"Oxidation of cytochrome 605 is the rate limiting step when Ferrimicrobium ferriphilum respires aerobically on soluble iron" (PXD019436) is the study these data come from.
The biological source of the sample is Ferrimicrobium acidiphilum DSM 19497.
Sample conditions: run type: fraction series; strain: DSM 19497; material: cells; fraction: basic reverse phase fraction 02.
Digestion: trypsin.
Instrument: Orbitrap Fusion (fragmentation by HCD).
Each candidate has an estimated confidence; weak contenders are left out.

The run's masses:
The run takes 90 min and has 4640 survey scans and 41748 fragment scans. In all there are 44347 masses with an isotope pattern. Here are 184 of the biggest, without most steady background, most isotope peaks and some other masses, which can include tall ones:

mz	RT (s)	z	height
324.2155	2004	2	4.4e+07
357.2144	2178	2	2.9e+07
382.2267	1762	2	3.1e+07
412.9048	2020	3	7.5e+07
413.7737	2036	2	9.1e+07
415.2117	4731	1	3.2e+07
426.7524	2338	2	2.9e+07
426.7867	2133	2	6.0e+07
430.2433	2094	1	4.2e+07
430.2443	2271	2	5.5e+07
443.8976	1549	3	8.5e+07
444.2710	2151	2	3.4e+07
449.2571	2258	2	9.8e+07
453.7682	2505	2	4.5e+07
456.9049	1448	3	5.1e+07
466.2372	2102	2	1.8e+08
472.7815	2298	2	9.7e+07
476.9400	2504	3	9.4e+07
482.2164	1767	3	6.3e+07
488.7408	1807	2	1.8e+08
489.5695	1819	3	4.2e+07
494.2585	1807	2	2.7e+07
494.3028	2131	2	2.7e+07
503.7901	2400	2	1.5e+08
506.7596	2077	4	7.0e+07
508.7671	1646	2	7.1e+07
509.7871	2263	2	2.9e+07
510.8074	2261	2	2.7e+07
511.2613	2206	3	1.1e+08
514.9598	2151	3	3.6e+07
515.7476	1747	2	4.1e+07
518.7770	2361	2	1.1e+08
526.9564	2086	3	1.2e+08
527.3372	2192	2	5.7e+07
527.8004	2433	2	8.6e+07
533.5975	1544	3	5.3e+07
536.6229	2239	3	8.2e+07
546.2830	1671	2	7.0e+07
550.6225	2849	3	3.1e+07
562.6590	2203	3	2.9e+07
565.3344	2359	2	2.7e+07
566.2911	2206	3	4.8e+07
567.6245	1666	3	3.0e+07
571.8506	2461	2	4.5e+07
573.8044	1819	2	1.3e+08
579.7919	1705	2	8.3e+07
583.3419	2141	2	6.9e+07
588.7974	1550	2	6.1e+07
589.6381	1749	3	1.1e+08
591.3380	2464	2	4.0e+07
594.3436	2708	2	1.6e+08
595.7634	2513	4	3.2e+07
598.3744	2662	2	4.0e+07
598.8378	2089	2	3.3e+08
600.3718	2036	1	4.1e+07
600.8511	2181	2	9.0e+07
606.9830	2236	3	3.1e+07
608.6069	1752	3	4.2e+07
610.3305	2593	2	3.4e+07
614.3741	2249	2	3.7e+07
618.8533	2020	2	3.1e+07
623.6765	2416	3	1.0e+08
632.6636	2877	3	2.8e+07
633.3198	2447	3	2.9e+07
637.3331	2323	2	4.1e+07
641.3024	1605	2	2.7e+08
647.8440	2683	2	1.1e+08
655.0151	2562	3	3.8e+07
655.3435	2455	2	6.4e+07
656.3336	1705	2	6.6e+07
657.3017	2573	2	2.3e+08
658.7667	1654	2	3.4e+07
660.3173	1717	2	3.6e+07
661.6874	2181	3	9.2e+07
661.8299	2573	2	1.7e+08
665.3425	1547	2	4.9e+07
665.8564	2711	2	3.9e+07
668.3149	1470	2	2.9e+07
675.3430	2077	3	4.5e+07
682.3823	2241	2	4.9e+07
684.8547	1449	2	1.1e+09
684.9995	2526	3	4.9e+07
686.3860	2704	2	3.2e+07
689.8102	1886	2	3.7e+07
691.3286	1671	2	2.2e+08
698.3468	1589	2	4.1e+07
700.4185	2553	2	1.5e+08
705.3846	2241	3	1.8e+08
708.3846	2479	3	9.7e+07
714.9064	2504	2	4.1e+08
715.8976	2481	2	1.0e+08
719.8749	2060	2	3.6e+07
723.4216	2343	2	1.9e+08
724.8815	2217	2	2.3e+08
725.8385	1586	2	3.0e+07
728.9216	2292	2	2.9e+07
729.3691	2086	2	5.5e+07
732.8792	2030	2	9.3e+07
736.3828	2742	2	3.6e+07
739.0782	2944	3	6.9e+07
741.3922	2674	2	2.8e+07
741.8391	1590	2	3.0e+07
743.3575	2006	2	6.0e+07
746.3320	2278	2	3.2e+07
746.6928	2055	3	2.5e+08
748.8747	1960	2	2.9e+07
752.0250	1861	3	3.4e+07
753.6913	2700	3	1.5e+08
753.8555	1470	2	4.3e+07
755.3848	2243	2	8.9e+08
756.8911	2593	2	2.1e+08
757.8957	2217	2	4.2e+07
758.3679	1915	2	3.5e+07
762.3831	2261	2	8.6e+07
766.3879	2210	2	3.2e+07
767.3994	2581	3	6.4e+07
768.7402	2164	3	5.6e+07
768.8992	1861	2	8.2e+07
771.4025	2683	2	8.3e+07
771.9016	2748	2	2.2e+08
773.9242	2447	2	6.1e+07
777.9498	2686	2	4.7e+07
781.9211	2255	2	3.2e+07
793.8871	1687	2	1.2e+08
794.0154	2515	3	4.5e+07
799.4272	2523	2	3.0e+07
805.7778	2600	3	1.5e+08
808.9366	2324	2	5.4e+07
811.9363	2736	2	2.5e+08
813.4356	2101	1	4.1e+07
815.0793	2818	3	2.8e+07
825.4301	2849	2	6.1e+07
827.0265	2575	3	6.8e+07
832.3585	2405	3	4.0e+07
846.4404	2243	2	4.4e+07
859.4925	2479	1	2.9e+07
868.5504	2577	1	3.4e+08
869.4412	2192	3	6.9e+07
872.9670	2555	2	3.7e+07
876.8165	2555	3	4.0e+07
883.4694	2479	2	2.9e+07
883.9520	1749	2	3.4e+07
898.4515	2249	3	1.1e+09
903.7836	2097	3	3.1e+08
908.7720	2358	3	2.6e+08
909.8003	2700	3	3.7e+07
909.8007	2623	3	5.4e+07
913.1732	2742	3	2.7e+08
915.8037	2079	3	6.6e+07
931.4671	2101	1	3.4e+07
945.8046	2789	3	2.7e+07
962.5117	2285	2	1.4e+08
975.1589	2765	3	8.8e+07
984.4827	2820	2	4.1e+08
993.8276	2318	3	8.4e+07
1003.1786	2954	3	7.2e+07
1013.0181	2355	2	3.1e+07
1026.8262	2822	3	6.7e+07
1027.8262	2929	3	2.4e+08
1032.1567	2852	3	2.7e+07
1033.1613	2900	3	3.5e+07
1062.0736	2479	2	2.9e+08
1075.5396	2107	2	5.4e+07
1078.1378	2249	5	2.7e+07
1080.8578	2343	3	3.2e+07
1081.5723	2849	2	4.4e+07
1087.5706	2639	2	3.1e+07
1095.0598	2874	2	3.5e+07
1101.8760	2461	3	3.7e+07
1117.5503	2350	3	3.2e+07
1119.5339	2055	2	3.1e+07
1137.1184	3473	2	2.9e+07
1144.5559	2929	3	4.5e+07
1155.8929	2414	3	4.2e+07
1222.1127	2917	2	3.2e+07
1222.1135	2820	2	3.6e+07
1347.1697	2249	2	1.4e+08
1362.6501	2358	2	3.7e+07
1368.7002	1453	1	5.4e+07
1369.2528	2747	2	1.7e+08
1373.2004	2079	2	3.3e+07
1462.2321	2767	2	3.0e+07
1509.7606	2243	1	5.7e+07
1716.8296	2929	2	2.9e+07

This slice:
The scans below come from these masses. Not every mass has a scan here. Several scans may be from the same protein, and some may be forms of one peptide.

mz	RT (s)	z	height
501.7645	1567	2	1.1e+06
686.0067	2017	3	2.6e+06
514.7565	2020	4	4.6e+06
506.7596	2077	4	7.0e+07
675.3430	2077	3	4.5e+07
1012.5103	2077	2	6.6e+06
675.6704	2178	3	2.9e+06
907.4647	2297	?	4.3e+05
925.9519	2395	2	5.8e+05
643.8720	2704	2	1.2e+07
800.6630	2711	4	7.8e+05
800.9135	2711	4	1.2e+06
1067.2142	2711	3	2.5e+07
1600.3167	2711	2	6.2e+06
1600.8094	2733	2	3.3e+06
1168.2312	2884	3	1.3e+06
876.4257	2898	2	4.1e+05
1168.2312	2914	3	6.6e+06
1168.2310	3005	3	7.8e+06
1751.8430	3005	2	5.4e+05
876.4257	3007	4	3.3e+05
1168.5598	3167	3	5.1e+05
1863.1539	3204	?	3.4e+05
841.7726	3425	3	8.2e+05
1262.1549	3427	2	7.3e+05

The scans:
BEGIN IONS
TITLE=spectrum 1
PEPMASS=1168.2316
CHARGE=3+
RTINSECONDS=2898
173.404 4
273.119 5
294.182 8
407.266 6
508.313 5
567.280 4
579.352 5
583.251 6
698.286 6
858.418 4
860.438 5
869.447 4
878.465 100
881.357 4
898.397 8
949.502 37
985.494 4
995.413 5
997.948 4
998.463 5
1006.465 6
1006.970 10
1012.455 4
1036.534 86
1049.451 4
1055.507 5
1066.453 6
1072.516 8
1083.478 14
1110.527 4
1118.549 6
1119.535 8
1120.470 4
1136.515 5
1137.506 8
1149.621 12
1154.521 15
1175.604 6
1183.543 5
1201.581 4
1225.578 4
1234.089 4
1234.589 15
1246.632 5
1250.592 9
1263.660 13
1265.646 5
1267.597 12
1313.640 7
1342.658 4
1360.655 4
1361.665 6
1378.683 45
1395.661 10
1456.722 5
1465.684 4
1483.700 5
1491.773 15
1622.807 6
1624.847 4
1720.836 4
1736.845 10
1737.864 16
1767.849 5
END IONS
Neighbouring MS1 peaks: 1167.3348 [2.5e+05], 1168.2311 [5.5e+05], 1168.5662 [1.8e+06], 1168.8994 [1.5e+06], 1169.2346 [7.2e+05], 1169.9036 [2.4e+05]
Suggested sequence: YFSNAN[+0.9840]SLNAALQSGQVNMIDNLSAPSDATLFK, 0.95
Peak annotations: 273.119 (internal SNA), 294.182 (y2+), 407.266 (y3+), 508.313 (y4+), 579.352 (y5+), 583.251 (b5+), 698.286 (b6+), 878.465 (y8+), 898.397 (b8+), 949.502 (y9+), 995.413 (b9-NH3+), 1036.534 (y10+), 1066.453 (b10-NH3+), 1083.478 (b10+), 1118.549 (y21++), 1136.515 (b11-H2O+), 1149.621 (y11+), 1154.521 (b11+), 1246.632 (y12-NH3+), 1263.660 (y12+), 1267.597 (b12+), 1361.665 (y13-NH3+), 1378.683 (y13+), 1395.661 (b13+), 1491.773 (y14+), 1622.807 (y15+), 1736.845 (y16+)

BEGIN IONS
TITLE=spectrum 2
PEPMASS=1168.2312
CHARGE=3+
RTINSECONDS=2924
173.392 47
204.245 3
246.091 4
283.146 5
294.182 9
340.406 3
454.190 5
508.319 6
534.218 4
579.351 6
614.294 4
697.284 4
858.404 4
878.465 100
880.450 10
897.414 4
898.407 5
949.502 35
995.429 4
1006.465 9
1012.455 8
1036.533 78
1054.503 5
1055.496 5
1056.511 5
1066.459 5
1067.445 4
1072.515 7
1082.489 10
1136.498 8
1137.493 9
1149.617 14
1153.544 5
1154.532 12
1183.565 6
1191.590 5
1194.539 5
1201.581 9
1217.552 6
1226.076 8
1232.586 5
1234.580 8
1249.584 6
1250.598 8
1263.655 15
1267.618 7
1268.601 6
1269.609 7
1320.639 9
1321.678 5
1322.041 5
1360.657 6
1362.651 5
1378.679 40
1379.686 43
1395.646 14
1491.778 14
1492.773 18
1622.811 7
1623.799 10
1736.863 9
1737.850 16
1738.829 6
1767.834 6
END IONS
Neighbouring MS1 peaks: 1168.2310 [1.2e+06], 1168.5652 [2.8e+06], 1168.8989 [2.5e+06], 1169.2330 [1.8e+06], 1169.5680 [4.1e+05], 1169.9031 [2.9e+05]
Same precursor as scan 1 and at about the same time. A modification may sit on another residue here, which would move the fragments between the two sites. Shared peaks include that scan's y9+, y10+, y11+, y12+, y13+, y14+, y15+ and y16+.
Suggested sequence: YFSNANSLN[+0.9840]AALQSGQVNMIDNLSAPSDATLFK, 0.60; YFSNAN[+0.9840]SLNAALQSGQVNMIDNLSAPSDATLFK, 0.15; YFSN[+0.9840]ANSLNAALQSGQVNMIDNLSAPSDATLFK, 0.15
Localization is not certain.
Peak annotations, taking the likeliest candidate: 246.091 (internal NM), 283.146 (a2+), 294.182 (y2+), 508.319 (y4+), 579.351 (y5+), 697.284 (b6+), 878.465 (y8+), 897.414 (b8+), 949.502 (y9+), 995.429 (b9-NH3+), 1012.455 (b9+), 1036.533 (y10+), 1066.459 (b10-NH3+), 1136.498 (b11-H2O+), 1137.493 (b11-NH3+), 1149.617 (y11+), 1154.532 (b11+), 1249.584 (b12-H2O+), 1250.598 (b12-H2O+ M+1), 1263.655 (y12+), 1267.618 (b12+), 1360.657 (y13-H2O+), 1378.679 (y13+), 1379.686 (y13+ M+1), 1395.646 (b13+), 1491.778 (y14+), 1492.773 (y14+ M+1), 1622.811 (y15+), 1736.863 (y16+)

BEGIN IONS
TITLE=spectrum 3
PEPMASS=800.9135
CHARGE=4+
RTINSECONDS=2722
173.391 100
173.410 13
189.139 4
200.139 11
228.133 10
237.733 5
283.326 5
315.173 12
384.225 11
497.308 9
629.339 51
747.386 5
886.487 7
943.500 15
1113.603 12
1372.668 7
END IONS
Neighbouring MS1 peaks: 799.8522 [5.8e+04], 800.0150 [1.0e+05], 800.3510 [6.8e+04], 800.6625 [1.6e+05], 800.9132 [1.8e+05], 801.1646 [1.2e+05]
Suggested sequence: NIVGIPTTAYTESYNLSYVGIGGSIPASAQR via the M+1 peak, 0.60; something unlisted, 0.40
Peak annotations: 200.139 (a2+), 228.133 (b2+), 315.173 (y6++), 384.225 (b4+), 497.308 (b5+), 629.339 (y6+), 886.487 (y9+), 943.500 (y10+), 1113.603 (y12+)

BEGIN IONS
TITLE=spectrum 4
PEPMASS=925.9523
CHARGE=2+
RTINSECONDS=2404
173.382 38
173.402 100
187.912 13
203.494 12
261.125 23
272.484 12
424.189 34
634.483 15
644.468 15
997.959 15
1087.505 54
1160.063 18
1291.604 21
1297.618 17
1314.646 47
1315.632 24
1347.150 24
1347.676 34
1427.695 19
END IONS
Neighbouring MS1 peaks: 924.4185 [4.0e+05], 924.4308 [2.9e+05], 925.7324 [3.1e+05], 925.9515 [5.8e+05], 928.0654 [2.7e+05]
Suggested sequence: PYYLNLANEYSYNVK, 0.90
Peak annotations: 261.125 (b2+), 424.189 (b3+), 1087.505 (y9+), 1297.618 (y11-NH3+), 1314.646 (y11+), 1427.695 (y12+)

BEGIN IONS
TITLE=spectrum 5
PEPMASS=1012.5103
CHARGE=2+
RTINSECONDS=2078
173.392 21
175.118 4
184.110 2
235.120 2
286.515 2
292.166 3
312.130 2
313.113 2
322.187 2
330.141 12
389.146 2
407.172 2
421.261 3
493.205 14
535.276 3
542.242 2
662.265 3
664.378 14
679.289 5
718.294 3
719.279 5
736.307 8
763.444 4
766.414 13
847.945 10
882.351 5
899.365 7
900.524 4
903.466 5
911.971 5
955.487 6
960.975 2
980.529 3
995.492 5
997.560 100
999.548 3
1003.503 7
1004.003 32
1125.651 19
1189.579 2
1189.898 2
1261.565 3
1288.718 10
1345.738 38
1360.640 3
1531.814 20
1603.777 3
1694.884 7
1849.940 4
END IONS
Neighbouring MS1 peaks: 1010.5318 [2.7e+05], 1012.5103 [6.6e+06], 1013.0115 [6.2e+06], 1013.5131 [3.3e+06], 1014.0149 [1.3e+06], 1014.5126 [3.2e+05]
Suggested sequence: NSQYWGYKPHVSGVVFR, 0.99
Peak annotations: 175.118 (y1+), 235.120 (internal PH), 292.166 (internal YK), 312.130 (b3-H2O+), 313.113 (b3-NH3+), 322.187 (y2+), 330.141 (b3+), 407.172 (internal YWG), 421.261 (y3+), 493.205 (b4+), 662.265 (b5-NH3+), 664.378 (y6+), 679.289 (b5+), 718.294 (b6-H2O+), 719.279 (b6-NH3+), 736.307 (b6+), 763.444 (y7+), 766.414 (y13++), 847.945 (y14++), 882.351 (b7-NH3+), 899.365 (b7+), 903.466 (y15-NH3++), 911.971 (y15++), 955.487 (y16++), 980.529 (y9-NH3+), 997.560 (y9+), 1003.503 (parent-H2O++), 1004.003 (parent-NH3++), 1125.651 (y10+), 1261.565 (b10+), 1288.718 (y11+), 1345.738 (y12+), 1360.640 (b11+), 1531.814 (y13+), 1603.777 (b14+), 1694.884 (y14+)

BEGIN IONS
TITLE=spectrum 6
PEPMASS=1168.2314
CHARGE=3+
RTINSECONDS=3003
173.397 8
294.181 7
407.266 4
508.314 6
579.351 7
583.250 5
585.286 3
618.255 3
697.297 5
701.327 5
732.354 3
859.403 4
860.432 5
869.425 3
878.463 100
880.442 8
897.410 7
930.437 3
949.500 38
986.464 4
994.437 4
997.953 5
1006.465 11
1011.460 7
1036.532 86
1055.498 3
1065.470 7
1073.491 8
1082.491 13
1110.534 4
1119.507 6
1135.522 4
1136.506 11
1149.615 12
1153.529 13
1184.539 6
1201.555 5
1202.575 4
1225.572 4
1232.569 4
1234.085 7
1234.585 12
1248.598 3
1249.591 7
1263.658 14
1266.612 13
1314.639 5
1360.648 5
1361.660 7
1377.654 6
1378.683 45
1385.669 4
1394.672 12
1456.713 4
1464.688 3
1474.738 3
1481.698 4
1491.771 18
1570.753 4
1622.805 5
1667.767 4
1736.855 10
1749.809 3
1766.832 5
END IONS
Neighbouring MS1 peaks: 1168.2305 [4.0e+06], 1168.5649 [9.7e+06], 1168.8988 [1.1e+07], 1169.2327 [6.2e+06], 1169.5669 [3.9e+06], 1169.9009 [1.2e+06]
The same precursor as scan 1, but 2 min later. A modification may sit on another residue here, which would move the fragments between the two sites. Shared peaks include scan 1's y9+, y10+, y11+, y12+, y13+, y14+, y15+ and y16+.
Suggested sequence: YFSNANSLNAALQSGQ[+0.9840]VNMIDNLSAPSDATLFK, 0.90
Peak annotations: 294.181 (y2+), 407.266 (y3+), 508.314 (y4+), 579.351 (y5+), 583.250 (b5+), 585.286 (internal PSDATL), 697.297 (b6+), 878.463 (y8+), 897.410 (b8+), 949.500 (y9+), 1011.460 (b9+), 1036.532 (y10+), 1065.470 (b10-NH3+), 1082.491 (b10+), 1110.534 (y21-NH3++), 1135.522 (b11-H2O+), 1136.506 (b11-NH3+), 1149.615 (y11+), 1153.529 (b11+), 1248.598 (b12-H2O+), 1249.591 (b12-NH3+), 1263.658 (y12+), 1266.612 (b12+), 1361.660 (y13-NH3+), 1377.654 (b13-NH3+), 1378.683 (y13+), 1394.672 (b13+), 1464.688 (b14-NH3+), 1474.738 (y14-NH3+), 1481.698 (b14+), 1491.771 (y14+), 1622.805 (y15+), 1667.767 (b16+), 1736.855 (y16+), 1749.809 (b17-NH3+), 1766.832 (b17+)

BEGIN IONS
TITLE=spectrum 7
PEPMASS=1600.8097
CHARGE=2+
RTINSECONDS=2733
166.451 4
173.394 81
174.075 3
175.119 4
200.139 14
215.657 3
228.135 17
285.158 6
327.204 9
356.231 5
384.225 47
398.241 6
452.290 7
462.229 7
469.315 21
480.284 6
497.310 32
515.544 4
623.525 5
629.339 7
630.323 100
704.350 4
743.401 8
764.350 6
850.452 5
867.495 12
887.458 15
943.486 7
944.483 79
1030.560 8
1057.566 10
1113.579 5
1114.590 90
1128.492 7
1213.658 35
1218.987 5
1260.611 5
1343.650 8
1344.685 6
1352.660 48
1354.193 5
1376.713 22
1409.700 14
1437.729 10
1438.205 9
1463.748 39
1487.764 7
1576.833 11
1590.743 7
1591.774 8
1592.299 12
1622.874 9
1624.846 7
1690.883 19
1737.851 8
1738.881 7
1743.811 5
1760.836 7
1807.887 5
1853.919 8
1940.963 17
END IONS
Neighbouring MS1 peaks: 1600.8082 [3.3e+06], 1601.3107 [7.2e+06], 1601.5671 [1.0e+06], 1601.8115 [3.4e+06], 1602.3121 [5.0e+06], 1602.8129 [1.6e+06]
Suggested sequence: NIVGIPTTAYTESYNLSYVGIGGSIPASAQ[+0.9840]R, 0.95
Peak annotations: 175.119 (y1+), 200.139 (a2+), 228.135 (b2+), 285.158 (internal GIGG), 327.204 (b3+), 356.231 (a4+), 384.225 (b4+), 462.229 (y4+), 469.315 (a5+), 480.284 (b5-NH3+), 497.310 (b5+), 630.323 (y6+), 743.401 (y7+), 867.495 (b9+), 887.458 (y9+), 944.483 (y10+), 1030.560 (b10+), 1057.566 (y11+), 1114.590 (y12+), 1213.658 (y13+), 1343.650 (y26-H2O++), 1352.660 (y26++), 1376.713 (y14+), 1437.729 (y28++), 1463.748 (y15+), 1576.833 (y16+), 1592.299 (parent-NH3++), 1690.883 (y17+), 1737.851 (b16+), 1807.887 (b17-NH3+), 1853.919 (y18+), 1940.963 (y19+)

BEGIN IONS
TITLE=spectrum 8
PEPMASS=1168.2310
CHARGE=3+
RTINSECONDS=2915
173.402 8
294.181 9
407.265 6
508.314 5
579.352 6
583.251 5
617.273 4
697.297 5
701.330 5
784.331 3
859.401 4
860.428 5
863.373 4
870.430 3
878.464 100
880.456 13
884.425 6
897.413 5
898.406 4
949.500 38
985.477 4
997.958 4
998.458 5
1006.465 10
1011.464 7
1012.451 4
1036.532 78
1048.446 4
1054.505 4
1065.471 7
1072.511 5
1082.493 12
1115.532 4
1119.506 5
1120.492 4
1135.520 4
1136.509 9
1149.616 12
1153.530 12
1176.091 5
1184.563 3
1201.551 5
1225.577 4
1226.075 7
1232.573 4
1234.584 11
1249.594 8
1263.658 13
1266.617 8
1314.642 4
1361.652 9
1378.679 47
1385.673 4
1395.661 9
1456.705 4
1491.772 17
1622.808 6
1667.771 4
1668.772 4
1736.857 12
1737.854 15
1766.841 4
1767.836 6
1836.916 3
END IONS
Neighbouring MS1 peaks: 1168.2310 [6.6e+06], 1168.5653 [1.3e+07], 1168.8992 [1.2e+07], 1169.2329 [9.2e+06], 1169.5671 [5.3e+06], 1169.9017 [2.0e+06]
The same precursor as scan 6. A modification may sit on another residue here, which would move the fragments between the two sites. Recurring here: scan 6's y9+, y10+, y11+, y12+, y13+, y14+, y15+ and y16+.
Suggested sequence: YFSNANSLNAALQ[+0.9840]SGQVNMIDNLSAPSDATLFK, 0.90; YFSNANSLNAALQSGQ[+0.9840]VNMIDNLSAPSDATLFK, 0.10
Localization is not certain.
Peak annotations, taking the likeliest candidate: 294.181 (y2+), 407.265 (y3+), 508.314 (y4+), 579.352 (y5+), 583.251 (b5+), 697.297 (b6+), 784.331 (b7+), 860.428 (y16-NH3++), 878.464 (y8+), 897.413 (b8+), 949.500 (y9+), 1011.464 (b9+), 1036.532 (y10+), 1054.505 (a10+), 1065.471 (b10-NH3+), 1082.493 (b10+), 1135.520 (b11-H2O+), 1136.509 (b11-NH3+), 1149.616 (y11+), 1153.530 (b11+), 1249.594 (b12-NH3+), 1263.658 (y12+), 1266.617 (b12+), 1361.652 (y13-NH3+), 1378.679 (y13+), 1395.661 (b13+), 1491.772 (y14+), 1622.808 (y15+), 1667.771 (b16+), 1668.772 (b16+ M+1), 1736.857 (y16+), 1737.854 (y16+ M+1), 1766.841 (b17+), 1767.836 (b17+ M+1)

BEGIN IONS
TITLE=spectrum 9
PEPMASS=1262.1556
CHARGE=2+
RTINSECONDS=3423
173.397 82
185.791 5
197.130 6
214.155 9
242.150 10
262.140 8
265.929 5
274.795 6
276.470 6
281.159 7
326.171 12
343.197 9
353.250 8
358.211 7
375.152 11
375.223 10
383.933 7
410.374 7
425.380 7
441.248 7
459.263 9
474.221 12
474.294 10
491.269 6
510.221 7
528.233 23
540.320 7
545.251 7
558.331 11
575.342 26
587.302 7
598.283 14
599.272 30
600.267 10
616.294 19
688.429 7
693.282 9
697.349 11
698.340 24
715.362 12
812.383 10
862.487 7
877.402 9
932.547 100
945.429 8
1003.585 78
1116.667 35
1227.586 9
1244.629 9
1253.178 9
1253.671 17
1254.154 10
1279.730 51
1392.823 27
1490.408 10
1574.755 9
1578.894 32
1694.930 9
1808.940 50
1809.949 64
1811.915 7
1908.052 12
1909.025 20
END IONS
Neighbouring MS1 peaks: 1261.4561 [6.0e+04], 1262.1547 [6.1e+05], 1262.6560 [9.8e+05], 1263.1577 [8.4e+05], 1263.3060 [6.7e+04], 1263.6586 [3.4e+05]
Suggested sequence: QITSDAVN[+0.9840]DWLYIAPFITVIDK, 0.90
Peak annotations: 214.155 (a2+), 242.150 (b2+), 262.140 (y2+), 326.171 (b3-NH3+), 343.197 (b3+), 358.211 (internal PFI), 375.152 (internal TSDA), 375.223 (y3+), 459.263 (internal PFIT), 474.294 (y4+), 528.233 (b5-NH3+), 545.251 (b5+), 558.331 (internal PFITV), 575.342 (y5+), 598.283 (b6-H2O+), 599.272 (b6-NH3+), 616.294 (b6+), 688.429 (y6+), 697.349 (b7-H2O+), 698.340 (b7-NH3+), 715.362 (b7+), 812.383 (b8-H2O+), 932.547 (y8+), 945.429 (b9+), 1003.585 (y9+), 1116.667 (y10+), 1279.730 (y11+), 1392.823 (y12+), 1574.755 (b14-NH3+), 1578.894 (y13+), 1808.940 (y15+), 1809.949 (y15+ M+1)

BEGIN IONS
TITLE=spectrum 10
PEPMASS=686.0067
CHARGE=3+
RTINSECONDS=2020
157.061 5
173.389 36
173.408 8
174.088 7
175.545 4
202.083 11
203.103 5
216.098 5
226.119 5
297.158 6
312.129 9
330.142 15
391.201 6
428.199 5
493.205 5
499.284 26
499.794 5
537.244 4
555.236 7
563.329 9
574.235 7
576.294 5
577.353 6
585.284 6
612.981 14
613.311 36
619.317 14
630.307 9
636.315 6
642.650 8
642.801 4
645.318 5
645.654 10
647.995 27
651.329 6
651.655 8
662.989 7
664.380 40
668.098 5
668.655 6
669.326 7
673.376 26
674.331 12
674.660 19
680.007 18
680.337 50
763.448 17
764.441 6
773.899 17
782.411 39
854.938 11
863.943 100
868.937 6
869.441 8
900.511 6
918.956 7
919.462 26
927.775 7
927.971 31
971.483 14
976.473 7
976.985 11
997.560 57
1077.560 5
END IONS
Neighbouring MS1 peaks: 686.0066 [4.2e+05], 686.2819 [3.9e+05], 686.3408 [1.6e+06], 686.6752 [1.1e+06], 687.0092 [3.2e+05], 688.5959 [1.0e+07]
Against scan 5, this peptide measures about 31.99 Da heavier. The peaks in common include that scan's b3+, b4+, y6+, y7+ and y9+. Moved by the same mass, divided by the ion's charge: that scan's y13++ to 782.411, y14++ to 863.943, y15++ to 927.971, y16++ to 971.483.
Suggested sequence: NSQYW[+31.9898]GYKPHVSGVVFR, 0.90
Peak annotations: 174.088 (a2+), 202.083 (b2+), 216.098 (internal SQ), 312.129 (b3-H2O+), 330.142 (b3+), 493.205 (b4+), 499.284 (y9++), 563.329 (y10++), 576.294 (y14+++), 577.353 (y5+), 647.995 (y16+++), 664.380 (y6+), 673.376 (y12++), 680.007 (parent-H2O+++), 680.337 (parent-NH3+++), 763.448 (y7+), 773.899 (y13-NH3++), 782.411 (y13++), 854.938 (y14-H2O++), 863.943 (y14++), 900.511 (y8+), 919.462 (y15-NH3++), 927.971 (y15++), 971.483 (y16++), 997.560 (y9+)

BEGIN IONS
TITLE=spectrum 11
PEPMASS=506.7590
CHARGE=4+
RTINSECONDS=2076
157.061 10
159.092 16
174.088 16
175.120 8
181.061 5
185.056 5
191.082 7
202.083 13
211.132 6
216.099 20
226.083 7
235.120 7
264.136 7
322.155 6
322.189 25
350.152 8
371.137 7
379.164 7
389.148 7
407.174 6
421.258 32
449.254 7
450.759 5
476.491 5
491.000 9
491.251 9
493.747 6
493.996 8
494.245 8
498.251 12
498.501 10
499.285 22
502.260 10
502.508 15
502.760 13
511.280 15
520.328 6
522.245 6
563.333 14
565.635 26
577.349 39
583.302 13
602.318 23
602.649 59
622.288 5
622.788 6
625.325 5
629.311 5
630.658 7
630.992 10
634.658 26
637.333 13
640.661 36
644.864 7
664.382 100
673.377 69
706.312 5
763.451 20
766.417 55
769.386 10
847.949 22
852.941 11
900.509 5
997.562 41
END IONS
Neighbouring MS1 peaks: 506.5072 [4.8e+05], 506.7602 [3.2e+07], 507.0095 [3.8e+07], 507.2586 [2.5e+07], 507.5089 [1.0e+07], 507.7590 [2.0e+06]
The same neutral mass as scan 5, at another charge and at about the same time. Recurring here: scan 5's y1+, y2+, y3+, y6+, y7+, y9+, y13++ and y14++.
Suggested sequence: NSQYWGYKPHVSGVVFR, 0.99
Peak annotations: 159.092 (imm(W)), 174.088 (a2+), 175.120 (y1+), 185.056 (b2-NH3+), 202.083 (b2+), 211.132 (y3++), 216.099 (internal SQ), 235.120 (internal PH), 322.155 (internal YW-CO), 322.189 (y2+), 350.152 (internal YW), 379.164 (internal SQY), 407.174 (internal YWG), 421.258 (y3+), 449.254 (y12+++), 450.759 (y8++), 499.285 (y9++), 502.260 (parent-H2O++++), 502.508 (parent-NH3++++), 502.760 (parent-NH3++++ M+1), 511.280 (y13+++), 520.328 (y4+), 563.333 (y10++), 565.635 (y14+++), 577.349 (y5+), 622.288 (b10-H2O++), 622.788 (b10-NH3++), 637.333 (y16+++), 644.864 (y11++), 664.382 (y6+), 673.377 (y12++), 763.451 (y7+), 766.417 (y13++), 847.949 (y14++), 900.509 (y8+), 997.562 (y9+)

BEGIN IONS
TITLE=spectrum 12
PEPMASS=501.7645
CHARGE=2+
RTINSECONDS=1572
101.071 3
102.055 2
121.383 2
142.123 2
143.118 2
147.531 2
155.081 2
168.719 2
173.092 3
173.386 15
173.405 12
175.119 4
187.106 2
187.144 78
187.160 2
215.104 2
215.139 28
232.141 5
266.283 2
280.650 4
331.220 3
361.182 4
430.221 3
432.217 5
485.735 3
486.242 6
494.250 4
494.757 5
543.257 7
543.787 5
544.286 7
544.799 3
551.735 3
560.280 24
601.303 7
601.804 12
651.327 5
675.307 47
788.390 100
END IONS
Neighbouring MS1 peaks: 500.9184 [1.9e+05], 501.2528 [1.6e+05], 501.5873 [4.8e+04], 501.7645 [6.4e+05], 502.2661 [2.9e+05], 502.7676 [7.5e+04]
Suggested sequence: TIIDQAEGR, 0.99
Peak annotations: 101.071 (imm(Q)), 102.055 (imm(E)), 175.119 (y1+), 187.144 (a2+), 215.139 (b2+), 232.141 (y2+), 361.182 (y3+), 432.217 (y4+), 543.257 (y5-NH3+), 560.280 (y5+), 675.307 (y6+), 788.390 (y7+)

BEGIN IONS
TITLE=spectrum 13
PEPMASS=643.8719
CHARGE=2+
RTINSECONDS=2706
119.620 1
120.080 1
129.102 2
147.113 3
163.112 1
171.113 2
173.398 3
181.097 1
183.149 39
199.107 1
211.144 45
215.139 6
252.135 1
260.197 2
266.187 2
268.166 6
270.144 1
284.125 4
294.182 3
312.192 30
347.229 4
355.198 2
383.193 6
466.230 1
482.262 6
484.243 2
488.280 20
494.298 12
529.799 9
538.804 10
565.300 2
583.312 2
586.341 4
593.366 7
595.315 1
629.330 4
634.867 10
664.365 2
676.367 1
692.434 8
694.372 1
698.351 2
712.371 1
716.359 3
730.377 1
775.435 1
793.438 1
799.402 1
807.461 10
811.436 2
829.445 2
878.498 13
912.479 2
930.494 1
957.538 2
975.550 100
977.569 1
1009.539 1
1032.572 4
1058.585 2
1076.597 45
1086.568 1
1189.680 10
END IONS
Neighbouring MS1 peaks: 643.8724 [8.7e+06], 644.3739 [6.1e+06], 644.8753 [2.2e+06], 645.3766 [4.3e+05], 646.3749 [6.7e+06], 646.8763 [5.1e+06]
Suggested sequence: PLTPADVVFSLK, 0.99
Peak annotations: 120.080 (imm(F)), 129.102 (y1-H2O+), 147.113 (y1+), 171.113 (internal TP-CO), 181.097 (internal TP-H2O), 183.149 (a2+), 199.107 (internal TP), 211.144 (b2+), 215.139 (internal LT), 252.135 (internal TPA-H2O), 260.197 (y2+), 270.144 (internal TPA), 284.125 (internal PAD), 294.182 (b3-H2O+), 312.192 (b3+), 347.229 (y3+), 383.193 (internal PADV), 482.262 (internal PADVV), 488.280 (y9++), 494.298 (y4+), 529.799 (y10-H2O++), 538.804 (y10++), 586.341 (y11-H2O++), 593.366 (y5+), 595.315 (b6+), 629.330 (internal PADVVF), 634.867 (parent-H2O++), 676.367 (b7-H2O+), 692.434 (y6+), 694.372 (b7+), 775.435 (b8-H2O+), 793.438 (b8+), 807.461 (y7+), 878.498 (y8+), 957.538 (y9-H2O+), 975.550 (y9+), 1009.539 (b10-H2O+), 1058.585 (y10-H2O+), 1076.597 (y10+), 1189.680 (y11+)

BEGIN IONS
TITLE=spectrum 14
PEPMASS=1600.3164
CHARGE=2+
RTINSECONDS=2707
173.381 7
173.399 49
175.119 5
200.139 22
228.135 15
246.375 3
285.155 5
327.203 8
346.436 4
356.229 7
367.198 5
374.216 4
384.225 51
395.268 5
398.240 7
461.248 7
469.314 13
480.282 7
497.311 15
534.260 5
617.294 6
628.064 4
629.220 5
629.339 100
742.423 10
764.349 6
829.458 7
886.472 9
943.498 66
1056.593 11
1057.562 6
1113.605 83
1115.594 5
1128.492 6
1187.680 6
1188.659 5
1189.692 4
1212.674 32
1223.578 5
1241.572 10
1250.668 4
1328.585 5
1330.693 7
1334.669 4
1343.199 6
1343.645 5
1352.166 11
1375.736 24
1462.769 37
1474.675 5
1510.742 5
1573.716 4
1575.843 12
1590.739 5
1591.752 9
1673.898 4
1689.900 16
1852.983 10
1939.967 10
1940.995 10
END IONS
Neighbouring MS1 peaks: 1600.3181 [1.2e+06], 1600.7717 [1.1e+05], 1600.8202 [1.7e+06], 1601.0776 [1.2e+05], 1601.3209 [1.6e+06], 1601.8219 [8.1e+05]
Relative to scan 7, the neutral mass is about 0.99 Da lighter. Recurring here: that scan's b2+, b3+, b4+, b5+ and y1+. Moved by the same mass: scan 7's y4+ to 461.248, y6+ to 629.339, y7+ to 742.423, y9+ to 886.472, y10+ to 943.498.
Suggested sequence: NIVGIPTTAYTESYNLSYVGIGGSIPASAQR, 0.99
Peak annotations: 175.119 (y1+), 200.139 (a2+), 228.135 (b2+), 285.155 (internal GIGG), 327.203 (b3+), 356.229 (a4+), 367.198 (b4-NH3+), 374.216 (y3+), 384.225 (b4+), 461.248 (y4+), 469.314 (a5+), 480.282 (b5-NH3+), 497.311 (b5+), 534.260 (internal PTTAY), 629.339 (y6+), 742.423 (y7+), 829.458 (y8+), 886.472 (y9+), 943.498 (y10+), 1056.593 (y11+), 1113.605 (y12+), 1212.674 (y13+), 1352.166 (y26++), 1375.736 (y14+), 1462.769 (y15+), 1510.742 (b14+), 1575.843 (y16+), 1689.900 (y17+)

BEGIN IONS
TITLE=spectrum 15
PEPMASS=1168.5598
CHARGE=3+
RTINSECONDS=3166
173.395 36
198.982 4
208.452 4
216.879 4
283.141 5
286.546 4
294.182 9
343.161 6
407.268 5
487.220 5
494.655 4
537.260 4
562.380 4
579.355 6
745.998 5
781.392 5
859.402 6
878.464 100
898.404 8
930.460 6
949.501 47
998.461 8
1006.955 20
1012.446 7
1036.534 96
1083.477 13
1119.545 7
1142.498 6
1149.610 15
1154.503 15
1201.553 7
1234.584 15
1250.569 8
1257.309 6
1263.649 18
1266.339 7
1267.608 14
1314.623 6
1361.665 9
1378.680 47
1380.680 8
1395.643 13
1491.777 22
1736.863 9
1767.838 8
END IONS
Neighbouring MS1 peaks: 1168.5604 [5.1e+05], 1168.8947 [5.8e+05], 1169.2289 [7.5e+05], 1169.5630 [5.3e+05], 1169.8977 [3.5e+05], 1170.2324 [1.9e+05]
Suggested sequence: YFSNAN[+0.9840]SLNAALQSGQ[+0.9840]VNMIDNLSAPSDATLFK, 0.35; YFSN[+0.9840]ANSLNAALQSGQ[+0.9840]VNMIDNLSAPSDATLFK, 0.30; YFSNAN[+0.9840]SLNAALQ[+0.9840]SGQVNMIDNLSAPSDATLFK, 0.10; YFSN[+0.9840]ANSLNAALQ[+0.9840]SGQVNMIDNLSAPSDATLFK, 0.10; something unlisted, 0.15
Localization is not certain.
Peak annotations, taking the likeliest candidate: 283.141 (a2+), 294.182 (y2+), 343.161 (internal Q[+0.9840]VN), 407.268 (y3+), 579.355 (y5+), 878.464 (y8+), 898.404 (b8+), 949.501 (y9+), 1012.446 (b9+), 1036.534 (y10+), 1083.477 (b10+), 1149.610 (y11+), 1154.503 (b11+), 1250.569 (b12-NH3+), 1263.649 (y12+), 1267.608 (b12+), 1361.665 (y13-NH3+), 1378.680 (y13+), 1395.643 (b13+), 1491.777 (y14+), 1736.863 (y16+), 1767.838 (b17+)

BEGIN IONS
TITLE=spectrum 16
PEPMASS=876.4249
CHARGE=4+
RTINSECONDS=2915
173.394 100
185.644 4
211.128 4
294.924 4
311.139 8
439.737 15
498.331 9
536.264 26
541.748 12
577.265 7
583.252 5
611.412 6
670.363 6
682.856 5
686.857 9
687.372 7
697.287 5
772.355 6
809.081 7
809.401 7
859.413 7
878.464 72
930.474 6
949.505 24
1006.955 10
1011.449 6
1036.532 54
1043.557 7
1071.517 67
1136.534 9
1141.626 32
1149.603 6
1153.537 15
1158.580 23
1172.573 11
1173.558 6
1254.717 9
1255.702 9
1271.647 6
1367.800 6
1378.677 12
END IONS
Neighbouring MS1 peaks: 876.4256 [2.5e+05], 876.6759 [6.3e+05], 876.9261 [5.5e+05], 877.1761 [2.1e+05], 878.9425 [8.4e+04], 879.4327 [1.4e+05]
The same neutral mass as scan 8, at another charge and at about the same time. A modification may sit on another residue here, which would move the fragments between the two sites. The peaks in common include scan 8's b6+, b9+, b11+, y8+, y9+, y10+, y11+ and y13+.
Suggested sequence: YFSNANSLNAALQSGQVN[+0.9840]MIDNLSAPSDATLFK, 0.60; YFSNANSLNAALQSGQ[+0.9840]VNMIDNLSAPSDATLFK, 0.15; YFSNANSLNAALQ[+0.9840]SGQVNMIDNLSAPSDATLFK, 0.10; something unlisted, 0.15
Peak annotations, taking the likeliest candidate: 311.139 (b2+), 439.737 (y8++), 583.252 (b5+), 697.287 (b6+), 878.464 (y8+), 949.505 (y9+), 1011.449 (b9+), 1036.532 (y10+), 1149.603 (y11+), 1153.537 (b11+), 1378.677 (y13+)

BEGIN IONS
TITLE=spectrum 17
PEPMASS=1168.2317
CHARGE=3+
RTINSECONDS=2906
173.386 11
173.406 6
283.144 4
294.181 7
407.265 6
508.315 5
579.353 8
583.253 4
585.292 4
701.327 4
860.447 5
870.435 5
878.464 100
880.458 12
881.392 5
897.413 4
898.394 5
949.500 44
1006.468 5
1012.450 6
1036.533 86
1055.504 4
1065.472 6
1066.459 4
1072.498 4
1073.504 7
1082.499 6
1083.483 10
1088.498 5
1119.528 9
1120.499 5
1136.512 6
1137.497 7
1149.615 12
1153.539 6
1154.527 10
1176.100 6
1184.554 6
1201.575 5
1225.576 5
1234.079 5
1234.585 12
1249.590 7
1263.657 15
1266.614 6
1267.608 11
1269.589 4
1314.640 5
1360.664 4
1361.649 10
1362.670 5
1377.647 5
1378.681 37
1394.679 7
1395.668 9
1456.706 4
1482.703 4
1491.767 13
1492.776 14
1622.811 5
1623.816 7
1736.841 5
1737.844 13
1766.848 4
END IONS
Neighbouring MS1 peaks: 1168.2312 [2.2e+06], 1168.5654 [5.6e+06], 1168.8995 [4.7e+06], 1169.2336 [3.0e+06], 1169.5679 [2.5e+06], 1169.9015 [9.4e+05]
Suggested sequence: YFSNAN[+0.9840]SLNAALQSGQVNMIDNLSAPSDATLFK, 0.35; YFSNANSLN[+0.9840]AALQSGQVNMIDNLSAPSDATLFK, 0.25; YFSNANSLNAALQSGQVN[+0.9840]MIDNLSAPSDATLFK, 0.20; YFSNANSLNAALQSGQ[+0.9840]VNMIDNLSAPSDATLFK, 0.05
Localization is not certain.
Peak annotations, taking the likeliest candidate: 283.144 (a2+), 294.181 (y2+), 407.265 (y3+), 508.315 (y4+), 579.353 (y5+), 583.253 (b5+), 585.292 (internal PSDATL), 860.447 (y8-H2O+), 878.464 (y8+), 898.394 (b8+), 949.500 (y9+), 1012.450 (b9+), 1036.533 (y10+), 1065.472 (b10-H2O+), 1066.459 (b10-NH3+), 1083.483 (b10+), 1136.512 (b11-H2O+), 1137.497 (b11-NH3+), 1149.615 (y11+), 1154.527 (b11+), 1249.590 (b12-H2O+), 1263.657 (y12+), 1267.608 (b12+), 1360.664 (y13-H2O+), 1361.649 (y13-NH3+), 1377.647 (b13-H2O+), 1378.681 (y13+), 1394.679 (y27-NH3++), 1395.668 (b13+), 1482.703 (b14+), 1491.767 (y14+), 1492.776 (y14+ M+1), 1622.811 (y15+), 1623.816 (y15+ M+1), 1736.841 (y16+), 1766.848 (b17+)

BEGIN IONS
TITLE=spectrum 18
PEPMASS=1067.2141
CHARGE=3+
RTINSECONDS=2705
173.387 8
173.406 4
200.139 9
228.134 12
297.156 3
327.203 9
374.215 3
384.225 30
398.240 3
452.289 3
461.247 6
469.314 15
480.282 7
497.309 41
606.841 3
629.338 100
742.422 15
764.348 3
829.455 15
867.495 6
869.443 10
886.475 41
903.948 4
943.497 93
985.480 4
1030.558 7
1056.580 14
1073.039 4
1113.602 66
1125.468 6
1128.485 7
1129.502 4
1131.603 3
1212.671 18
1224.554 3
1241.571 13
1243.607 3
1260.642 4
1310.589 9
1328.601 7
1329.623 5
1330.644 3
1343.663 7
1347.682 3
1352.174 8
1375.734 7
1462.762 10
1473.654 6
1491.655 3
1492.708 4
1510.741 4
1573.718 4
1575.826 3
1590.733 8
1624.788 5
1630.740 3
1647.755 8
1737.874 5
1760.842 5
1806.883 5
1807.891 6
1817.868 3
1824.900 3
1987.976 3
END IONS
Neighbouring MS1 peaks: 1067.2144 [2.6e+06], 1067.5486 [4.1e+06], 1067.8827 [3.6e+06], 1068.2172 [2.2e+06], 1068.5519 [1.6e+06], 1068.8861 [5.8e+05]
The same neutral mass as scan 14, in a different charge state and at about the same time. Recurring here: that scan's y9+, y10+, y11+, y12+, y13+, y14+, y15+ and y26++.
Suggested sequence: NIVGIPTTAYTESYNLSYVGIGGSIPASAQR, 0.99
Peak annotations: 200.139 (a2+), 228.134 (b2+), 327.203 (b3+), 374.215 (y3+), 384.225 (b4+), 461.247 (y4+), 469.314 (a5+), 480.282 (b5-NH3+), 497.309 (b5+), 606.841 (y13++), 629.338 (y6+), 742.422 (y7+), 829.455 (y8+), 867.495 (b9+), 869.443 (y9-NH3+), 886.475 (y9+), 943.497 (y10+), 1030.558 (b10+), 1056.580 (y11+), 1113.602 (y12+), 1131.603 (b11+), 1212.671 (y13+), 1260.642 (b12+), 1330.644 (b13-NH3+), 1343.663 (y26-NH3++), 1347.682 (b13+), 1352.174 (y26++), 1375.734 (y14+), 1462.762 (y15+), 1510.741 (b14+), 1624.788 (b15+), 1737.874 (b16+), 1806.883 (b17-H2O+), 1807.891 (b17-NH3+), 1824.900 (b17+), 1987.976 (b18+)

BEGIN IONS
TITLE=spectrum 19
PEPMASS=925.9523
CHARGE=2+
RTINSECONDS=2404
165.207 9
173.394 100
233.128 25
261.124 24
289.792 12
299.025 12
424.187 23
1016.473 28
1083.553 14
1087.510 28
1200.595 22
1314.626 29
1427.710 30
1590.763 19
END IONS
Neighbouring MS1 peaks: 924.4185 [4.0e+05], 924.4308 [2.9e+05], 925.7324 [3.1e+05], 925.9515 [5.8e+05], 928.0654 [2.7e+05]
The same precursor as scan 4 and at about the same time. Shared peaks include that scan's b2+, b3+, y9+, y11+ and y12+.
Suggested sequence: PYYLNLANEYSYNVK, 0.90
Peak annotations: 233.128 (a2+), 261.124 (b2+), 424.187 (b3+), 1016.473 (y8+), 1087.510 (y9+), 1200.595 (y10+), 1314.626 (y11+), 1427.710 (y12+), 1590.763 (y13+)

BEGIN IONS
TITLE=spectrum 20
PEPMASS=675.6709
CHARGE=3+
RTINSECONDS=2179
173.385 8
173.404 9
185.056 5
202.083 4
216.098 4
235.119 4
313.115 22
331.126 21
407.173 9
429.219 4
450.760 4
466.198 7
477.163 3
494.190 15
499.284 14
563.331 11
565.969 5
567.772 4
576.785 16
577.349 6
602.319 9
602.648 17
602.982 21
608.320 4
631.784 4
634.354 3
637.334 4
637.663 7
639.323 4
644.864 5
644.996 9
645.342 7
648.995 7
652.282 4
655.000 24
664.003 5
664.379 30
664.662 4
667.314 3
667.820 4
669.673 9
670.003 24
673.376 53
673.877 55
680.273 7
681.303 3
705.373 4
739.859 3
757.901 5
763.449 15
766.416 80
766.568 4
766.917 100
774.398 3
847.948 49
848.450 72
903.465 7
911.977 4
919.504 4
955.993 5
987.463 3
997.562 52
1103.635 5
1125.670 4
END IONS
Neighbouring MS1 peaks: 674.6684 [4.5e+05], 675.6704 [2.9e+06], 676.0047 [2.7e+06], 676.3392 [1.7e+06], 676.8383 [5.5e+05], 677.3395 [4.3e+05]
Compared with scan 11, the neutral mass is about 0.98 Da heavier. Recurring here: scan 11's y8++, y9+, y9++, y10++, y11++, y12++, y13++ and y14++. Moved by the same mass, divided by the ion's charge: that scan's y16+++ to 637.663.
Suggested sequence: NSQ[+0.9840]YWGYKPHVSGVVFR, 0.70; N[+0.9840]SQYWGYKPHVSGVVFR, 0.30
Localization is not certain.
Peak annotations, taking the likeliest candidate: 185.056 (b2-NH3+), 202.083 (b2+), 235.119 (internal PH), 313.115 (b3-H2O+), 331.126 (b3+), 407.173 (internal YWG), 450.760 (y8++), 466.198 (a4+), 477.163 (b4-NH3+), 494.190 (b4+), 499.284 (y9++), 563.331 (y10++), 577.349 (y5+), 631.784 (b10++), 637.663 (y16+++), 644.864 (y11++), 664.379 (y6+), 669.673 (parent-H2O+++), 670.003 (parent-NH3+++), 673.376 (y12++), 673.877 (y12++ M+1), 680.273 (b5+), 757.901 (y13-NH3++), 763.449 (y7+), 766.416 (y13++), 766.917 (y13++ M+1), 847.948 (y14++), 848.450 (y14++ M+1), 903.465 (y15-H2O++), 955.993 (y16++), 997.562 (y9+)

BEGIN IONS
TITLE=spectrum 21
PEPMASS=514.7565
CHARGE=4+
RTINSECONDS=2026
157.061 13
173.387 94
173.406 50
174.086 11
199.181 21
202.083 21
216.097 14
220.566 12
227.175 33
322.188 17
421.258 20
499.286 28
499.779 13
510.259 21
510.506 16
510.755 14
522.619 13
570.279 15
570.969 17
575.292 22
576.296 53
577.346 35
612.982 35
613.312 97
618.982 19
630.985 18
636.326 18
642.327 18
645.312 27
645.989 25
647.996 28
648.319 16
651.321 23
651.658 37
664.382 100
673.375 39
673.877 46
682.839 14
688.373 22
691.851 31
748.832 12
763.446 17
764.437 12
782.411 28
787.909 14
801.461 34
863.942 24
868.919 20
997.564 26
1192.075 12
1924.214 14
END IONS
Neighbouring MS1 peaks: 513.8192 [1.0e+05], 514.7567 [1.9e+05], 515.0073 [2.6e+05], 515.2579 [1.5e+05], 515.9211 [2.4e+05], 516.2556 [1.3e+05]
The same neutral mass as scan 10, at another charge and at about the same time. The peaks in common include scan 10's y7+, y9+, y9++, y12++, y13++, y14++, y14+++ and y16+++.
Suggested sequence: NSQYW[+31.9898]GYKPHVSGVVFR, 0.90
Peak annotations: 174.086 (a2+), 202.083 (b2+), 322.188 (y2+), 421.258 (y3+), 499.286 (y9++), 510.259 (parent-H2O++++), 510.506 (parent-NH3++++), 510.755 (parent-NH3++++ M+1), 576.296 (y14+++), 577.346 (y5+), 618.982 (y15+++), 647.996 (y16+++), 664.382 (y6+), 673.375 (y12++), 673.877 (y12++ M+1), 763.446 (y7+), 782.411 (y13++), 863.942 (y14++), 997.564 (y9+)

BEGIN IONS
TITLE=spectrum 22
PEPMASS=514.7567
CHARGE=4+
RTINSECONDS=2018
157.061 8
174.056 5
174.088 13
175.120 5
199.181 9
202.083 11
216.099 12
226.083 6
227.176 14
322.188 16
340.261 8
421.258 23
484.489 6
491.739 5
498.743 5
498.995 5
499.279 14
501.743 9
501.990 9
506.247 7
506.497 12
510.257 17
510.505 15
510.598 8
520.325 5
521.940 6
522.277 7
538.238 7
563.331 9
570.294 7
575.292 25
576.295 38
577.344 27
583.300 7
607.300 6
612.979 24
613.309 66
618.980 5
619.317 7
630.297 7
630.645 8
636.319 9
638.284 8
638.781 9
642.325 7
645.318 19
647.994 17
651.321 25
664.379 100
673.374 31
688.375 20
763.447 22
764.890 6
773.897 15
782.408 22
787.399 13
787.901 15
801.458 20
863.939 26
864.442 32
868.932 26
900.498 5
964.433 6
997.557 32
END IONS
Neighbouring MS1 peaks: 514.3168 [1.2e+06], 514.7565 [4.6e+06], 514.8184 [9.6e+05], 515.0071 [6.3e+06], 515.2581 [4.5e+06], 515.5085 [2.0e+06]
Same neutral mass as scan 10, at another charge and at about the same time. Recurring here: that scan's y9+, y9++, y10++, y12++, y13++, y14++, y14+++ and y16+++.
Suggested sequence: NSQYW[+31.9898]GYKPHVSGVVFR, 0.90
Peak annotations: 174.088 (a2+), 175.120 (y1+), 202.083 (b2+), 216.099 (internal SQ), 322.188 (y2+), 421.258 (y3+), 499.279 (y9++), 510.257 (parent-H2O++++), 510.505 (parent-NH3++++), 520.325 (y4+), 521.940 (y13+++), 522.277 (y13+++ M+1), 563.331 (y10++), 576.295 (y14+++), 577.344 (y5+), 618.980 (y15+++), 619.317 (y15+++ M+1), 638.284 (b10-H2O++), 638.781 (b10-NH3++), 647.994 (y16+++), 664.379 (y6+), 673.374 (y12++), 763.447 (y7+), 773.897 (y13-NH3++), 782.408 (y13++), 863.939 (y14++), 864.442 (y14++ M+1), 900.498 (y8+), 997.557 (y9+)

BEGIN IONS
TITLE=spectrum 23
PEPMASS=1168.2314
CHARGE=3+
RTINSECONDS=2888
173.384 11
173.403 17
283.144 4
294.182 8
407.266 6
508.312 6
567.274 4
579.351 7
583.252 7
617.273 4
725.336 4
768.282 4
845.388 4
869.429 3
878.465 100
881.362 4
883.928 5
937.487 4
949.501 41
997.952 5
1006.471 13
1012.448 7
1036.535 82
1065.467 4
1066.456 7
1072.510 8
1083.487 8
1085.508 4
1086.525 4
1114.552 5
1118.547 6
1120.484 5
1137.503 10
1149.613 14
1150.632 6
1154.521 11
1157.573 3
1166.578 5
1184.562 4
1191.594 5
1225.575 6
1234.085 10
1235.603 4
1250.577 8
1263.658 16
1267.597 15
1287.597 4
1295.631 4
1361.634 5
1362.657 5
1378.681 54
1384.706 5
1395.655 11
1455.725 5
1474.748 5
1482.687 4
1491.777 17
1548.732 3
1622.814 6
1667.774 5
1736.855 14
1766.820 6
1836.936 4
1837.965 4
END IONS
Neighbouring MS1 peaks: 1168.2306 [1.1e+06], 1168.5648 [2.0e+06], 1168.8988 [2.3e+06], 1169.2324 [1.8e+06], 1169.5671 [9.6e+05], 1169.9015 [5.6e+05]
Same precursor as scan 6, but 2 min earlier. A modification may sit on another residue here, which would move the fragments between the two sites. Recurring here: that scan's y9+, y10+, y11+, y12+, y13+, y14+, y15+ and y16+.
Suggested sequence: YFSNAN[+0.9840]SLNAALQSGQVNMIDNLSAPSDATLFK, 0.80; YFSNANSLN[+0.9840]AALQSGQVNMIDNLSAPSDATLFK, 0.10; YFSN[+0.9840]ANSLNAALQSGQVNMIDNLSAPSDATLFK, 0.05
Localization is not certain.
Peak annotations, taking the likeliest candidate: 283.144 (a2+), 294.182 (y2+), 407.266 (y3+), 508.312 (y4+), 579.351 (y5+), 583.252 (b5+), 768.282 (b7-NH3+), 878.465 (y8+), 881.362 (b8-NH3+), 949.501 (y9+), 1012.448 (b9+), 1036.535 (y10+), 1065.467 (b10-H2O+), 1066.456 (b10-NH3+), 1083.487 (b10+), 1118.547 (y21++), 1149.613 (y11+), 1154.521 (b11+), 1166.578 (y22-NH3++), 1250.577 (b12-NH3+), 1263.658 (y12+), 1267.597 (b12+), 1378.681 (y13+), 1395.655 (b13+), 1474.748 (y14-NH3+), 1482.687 (b14+), 1491.777 (y14+), 1622.814 (y15+), 1667.774 (b16+), 1736.855 (y16+), 1766.820 (b17+)

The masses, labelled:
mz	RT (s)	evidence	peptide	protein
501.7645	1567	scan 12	TIIDQAEGR	hbpA
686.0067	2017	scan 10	NSQYW[+31.9898]GYKPHVSGVVFR	hbpA
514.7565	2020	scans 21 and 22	NSQYW[+31.9898]GYKPHVSGVVFR	hbpA
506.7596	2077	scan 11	NSQYWGYKPHVSGVVFR	hbpA
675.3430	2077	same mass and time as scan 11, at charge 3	NSQYWGYKPHVSGVVFR	hbpA
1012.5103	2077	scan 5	NSQYWGYKPHVSGVVFR	hbpA
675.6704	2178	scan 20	NSQ[+0.9840]YWGYKPHVSGVVFR (site uncertain)	hbpA
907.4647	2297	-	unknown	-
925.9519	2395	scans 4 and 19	PYYLNLANEYSYNVK	hbpA
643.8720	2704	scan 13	PLTPADVVFSLK	hbpA
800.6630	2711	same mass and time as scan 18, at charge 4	NIVGIPTTAYTESYNLSYVGIGGSIPASAQR	hbpA
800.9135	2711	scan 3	NIVGIPTTAYTESYNLSYVGIGGSIPASAQR via the M+1 peak (uncertain)	hbpA, if the peptide is right
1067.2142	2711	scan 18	NIVGIPTTAYTESYNLSYVGIGGSIPASAQR	hbpA
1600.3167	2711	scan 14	NIVGIPTTAYTESYNLSYVGIGGSIPASAQR	hbpA
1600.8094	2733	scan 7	NIVGIPTTAYTESYNLSYVGIGGSIPASAQ[+0.9840]R	hbpA
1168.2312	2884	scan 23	YFSNAN[+0.9840]SLNAALQSGQVNMIDNLSAPSDATLFK (site uncertain)	hbpA
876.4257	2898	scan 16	YFSNANSLNAALQSGQVN[+0.9840]MIDNLSAPSDATLFK (uncertain)	hbpA
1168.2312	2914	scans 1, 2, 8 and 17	YFSNAN[+0.9840]SLNAALQSGQVNMIDNLSAPSDATLFK	hbpA
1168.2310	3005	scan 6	YFSNANSLNAALQSGQ[+0.9840]VNMIDNLSAPSDATLFK	hbpA
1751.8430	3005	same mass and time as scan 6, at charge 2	YFSNANSLNAALQSGQ[+0.9840]VNMIDNLSAPSDATLFK	hbpA
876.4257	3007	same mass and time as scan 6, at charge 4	YFSNANSLNAALQSGQ[+0.9840]VNMIDNLSAPSDATLFK	hbpA
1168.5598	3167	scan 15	YFSNAN[+0.9840]SLNAALQSGQ[+0.9840]VNMIDNLSAPSDATLFK (only a guess)	hbpA, if the peptide is right
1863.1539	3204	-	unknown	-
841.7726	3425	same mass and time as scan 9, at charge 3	QITSDAVN[+0.9840]DWLYIAPFITVIDK	hbpA
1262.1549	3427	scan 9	QITSDAVN[+0.9840]DWLYIAPFITVIDK	hbpA

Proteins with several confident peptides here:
- Scans 1, 2, 4, 5, 6, 7, 8, 9, 10, 11, 12, 13, 14, 16, 17, 18, 19, 20, 21, 22 and 23: 7 peptides of Heme-binding protein A (hbpA, A0A0D8FTQ9). These scans cover residues 120-131, 217-266, 332-346, 414-422 and 468-520 of its 525 residues. Scans 3 and 15 may belong here too.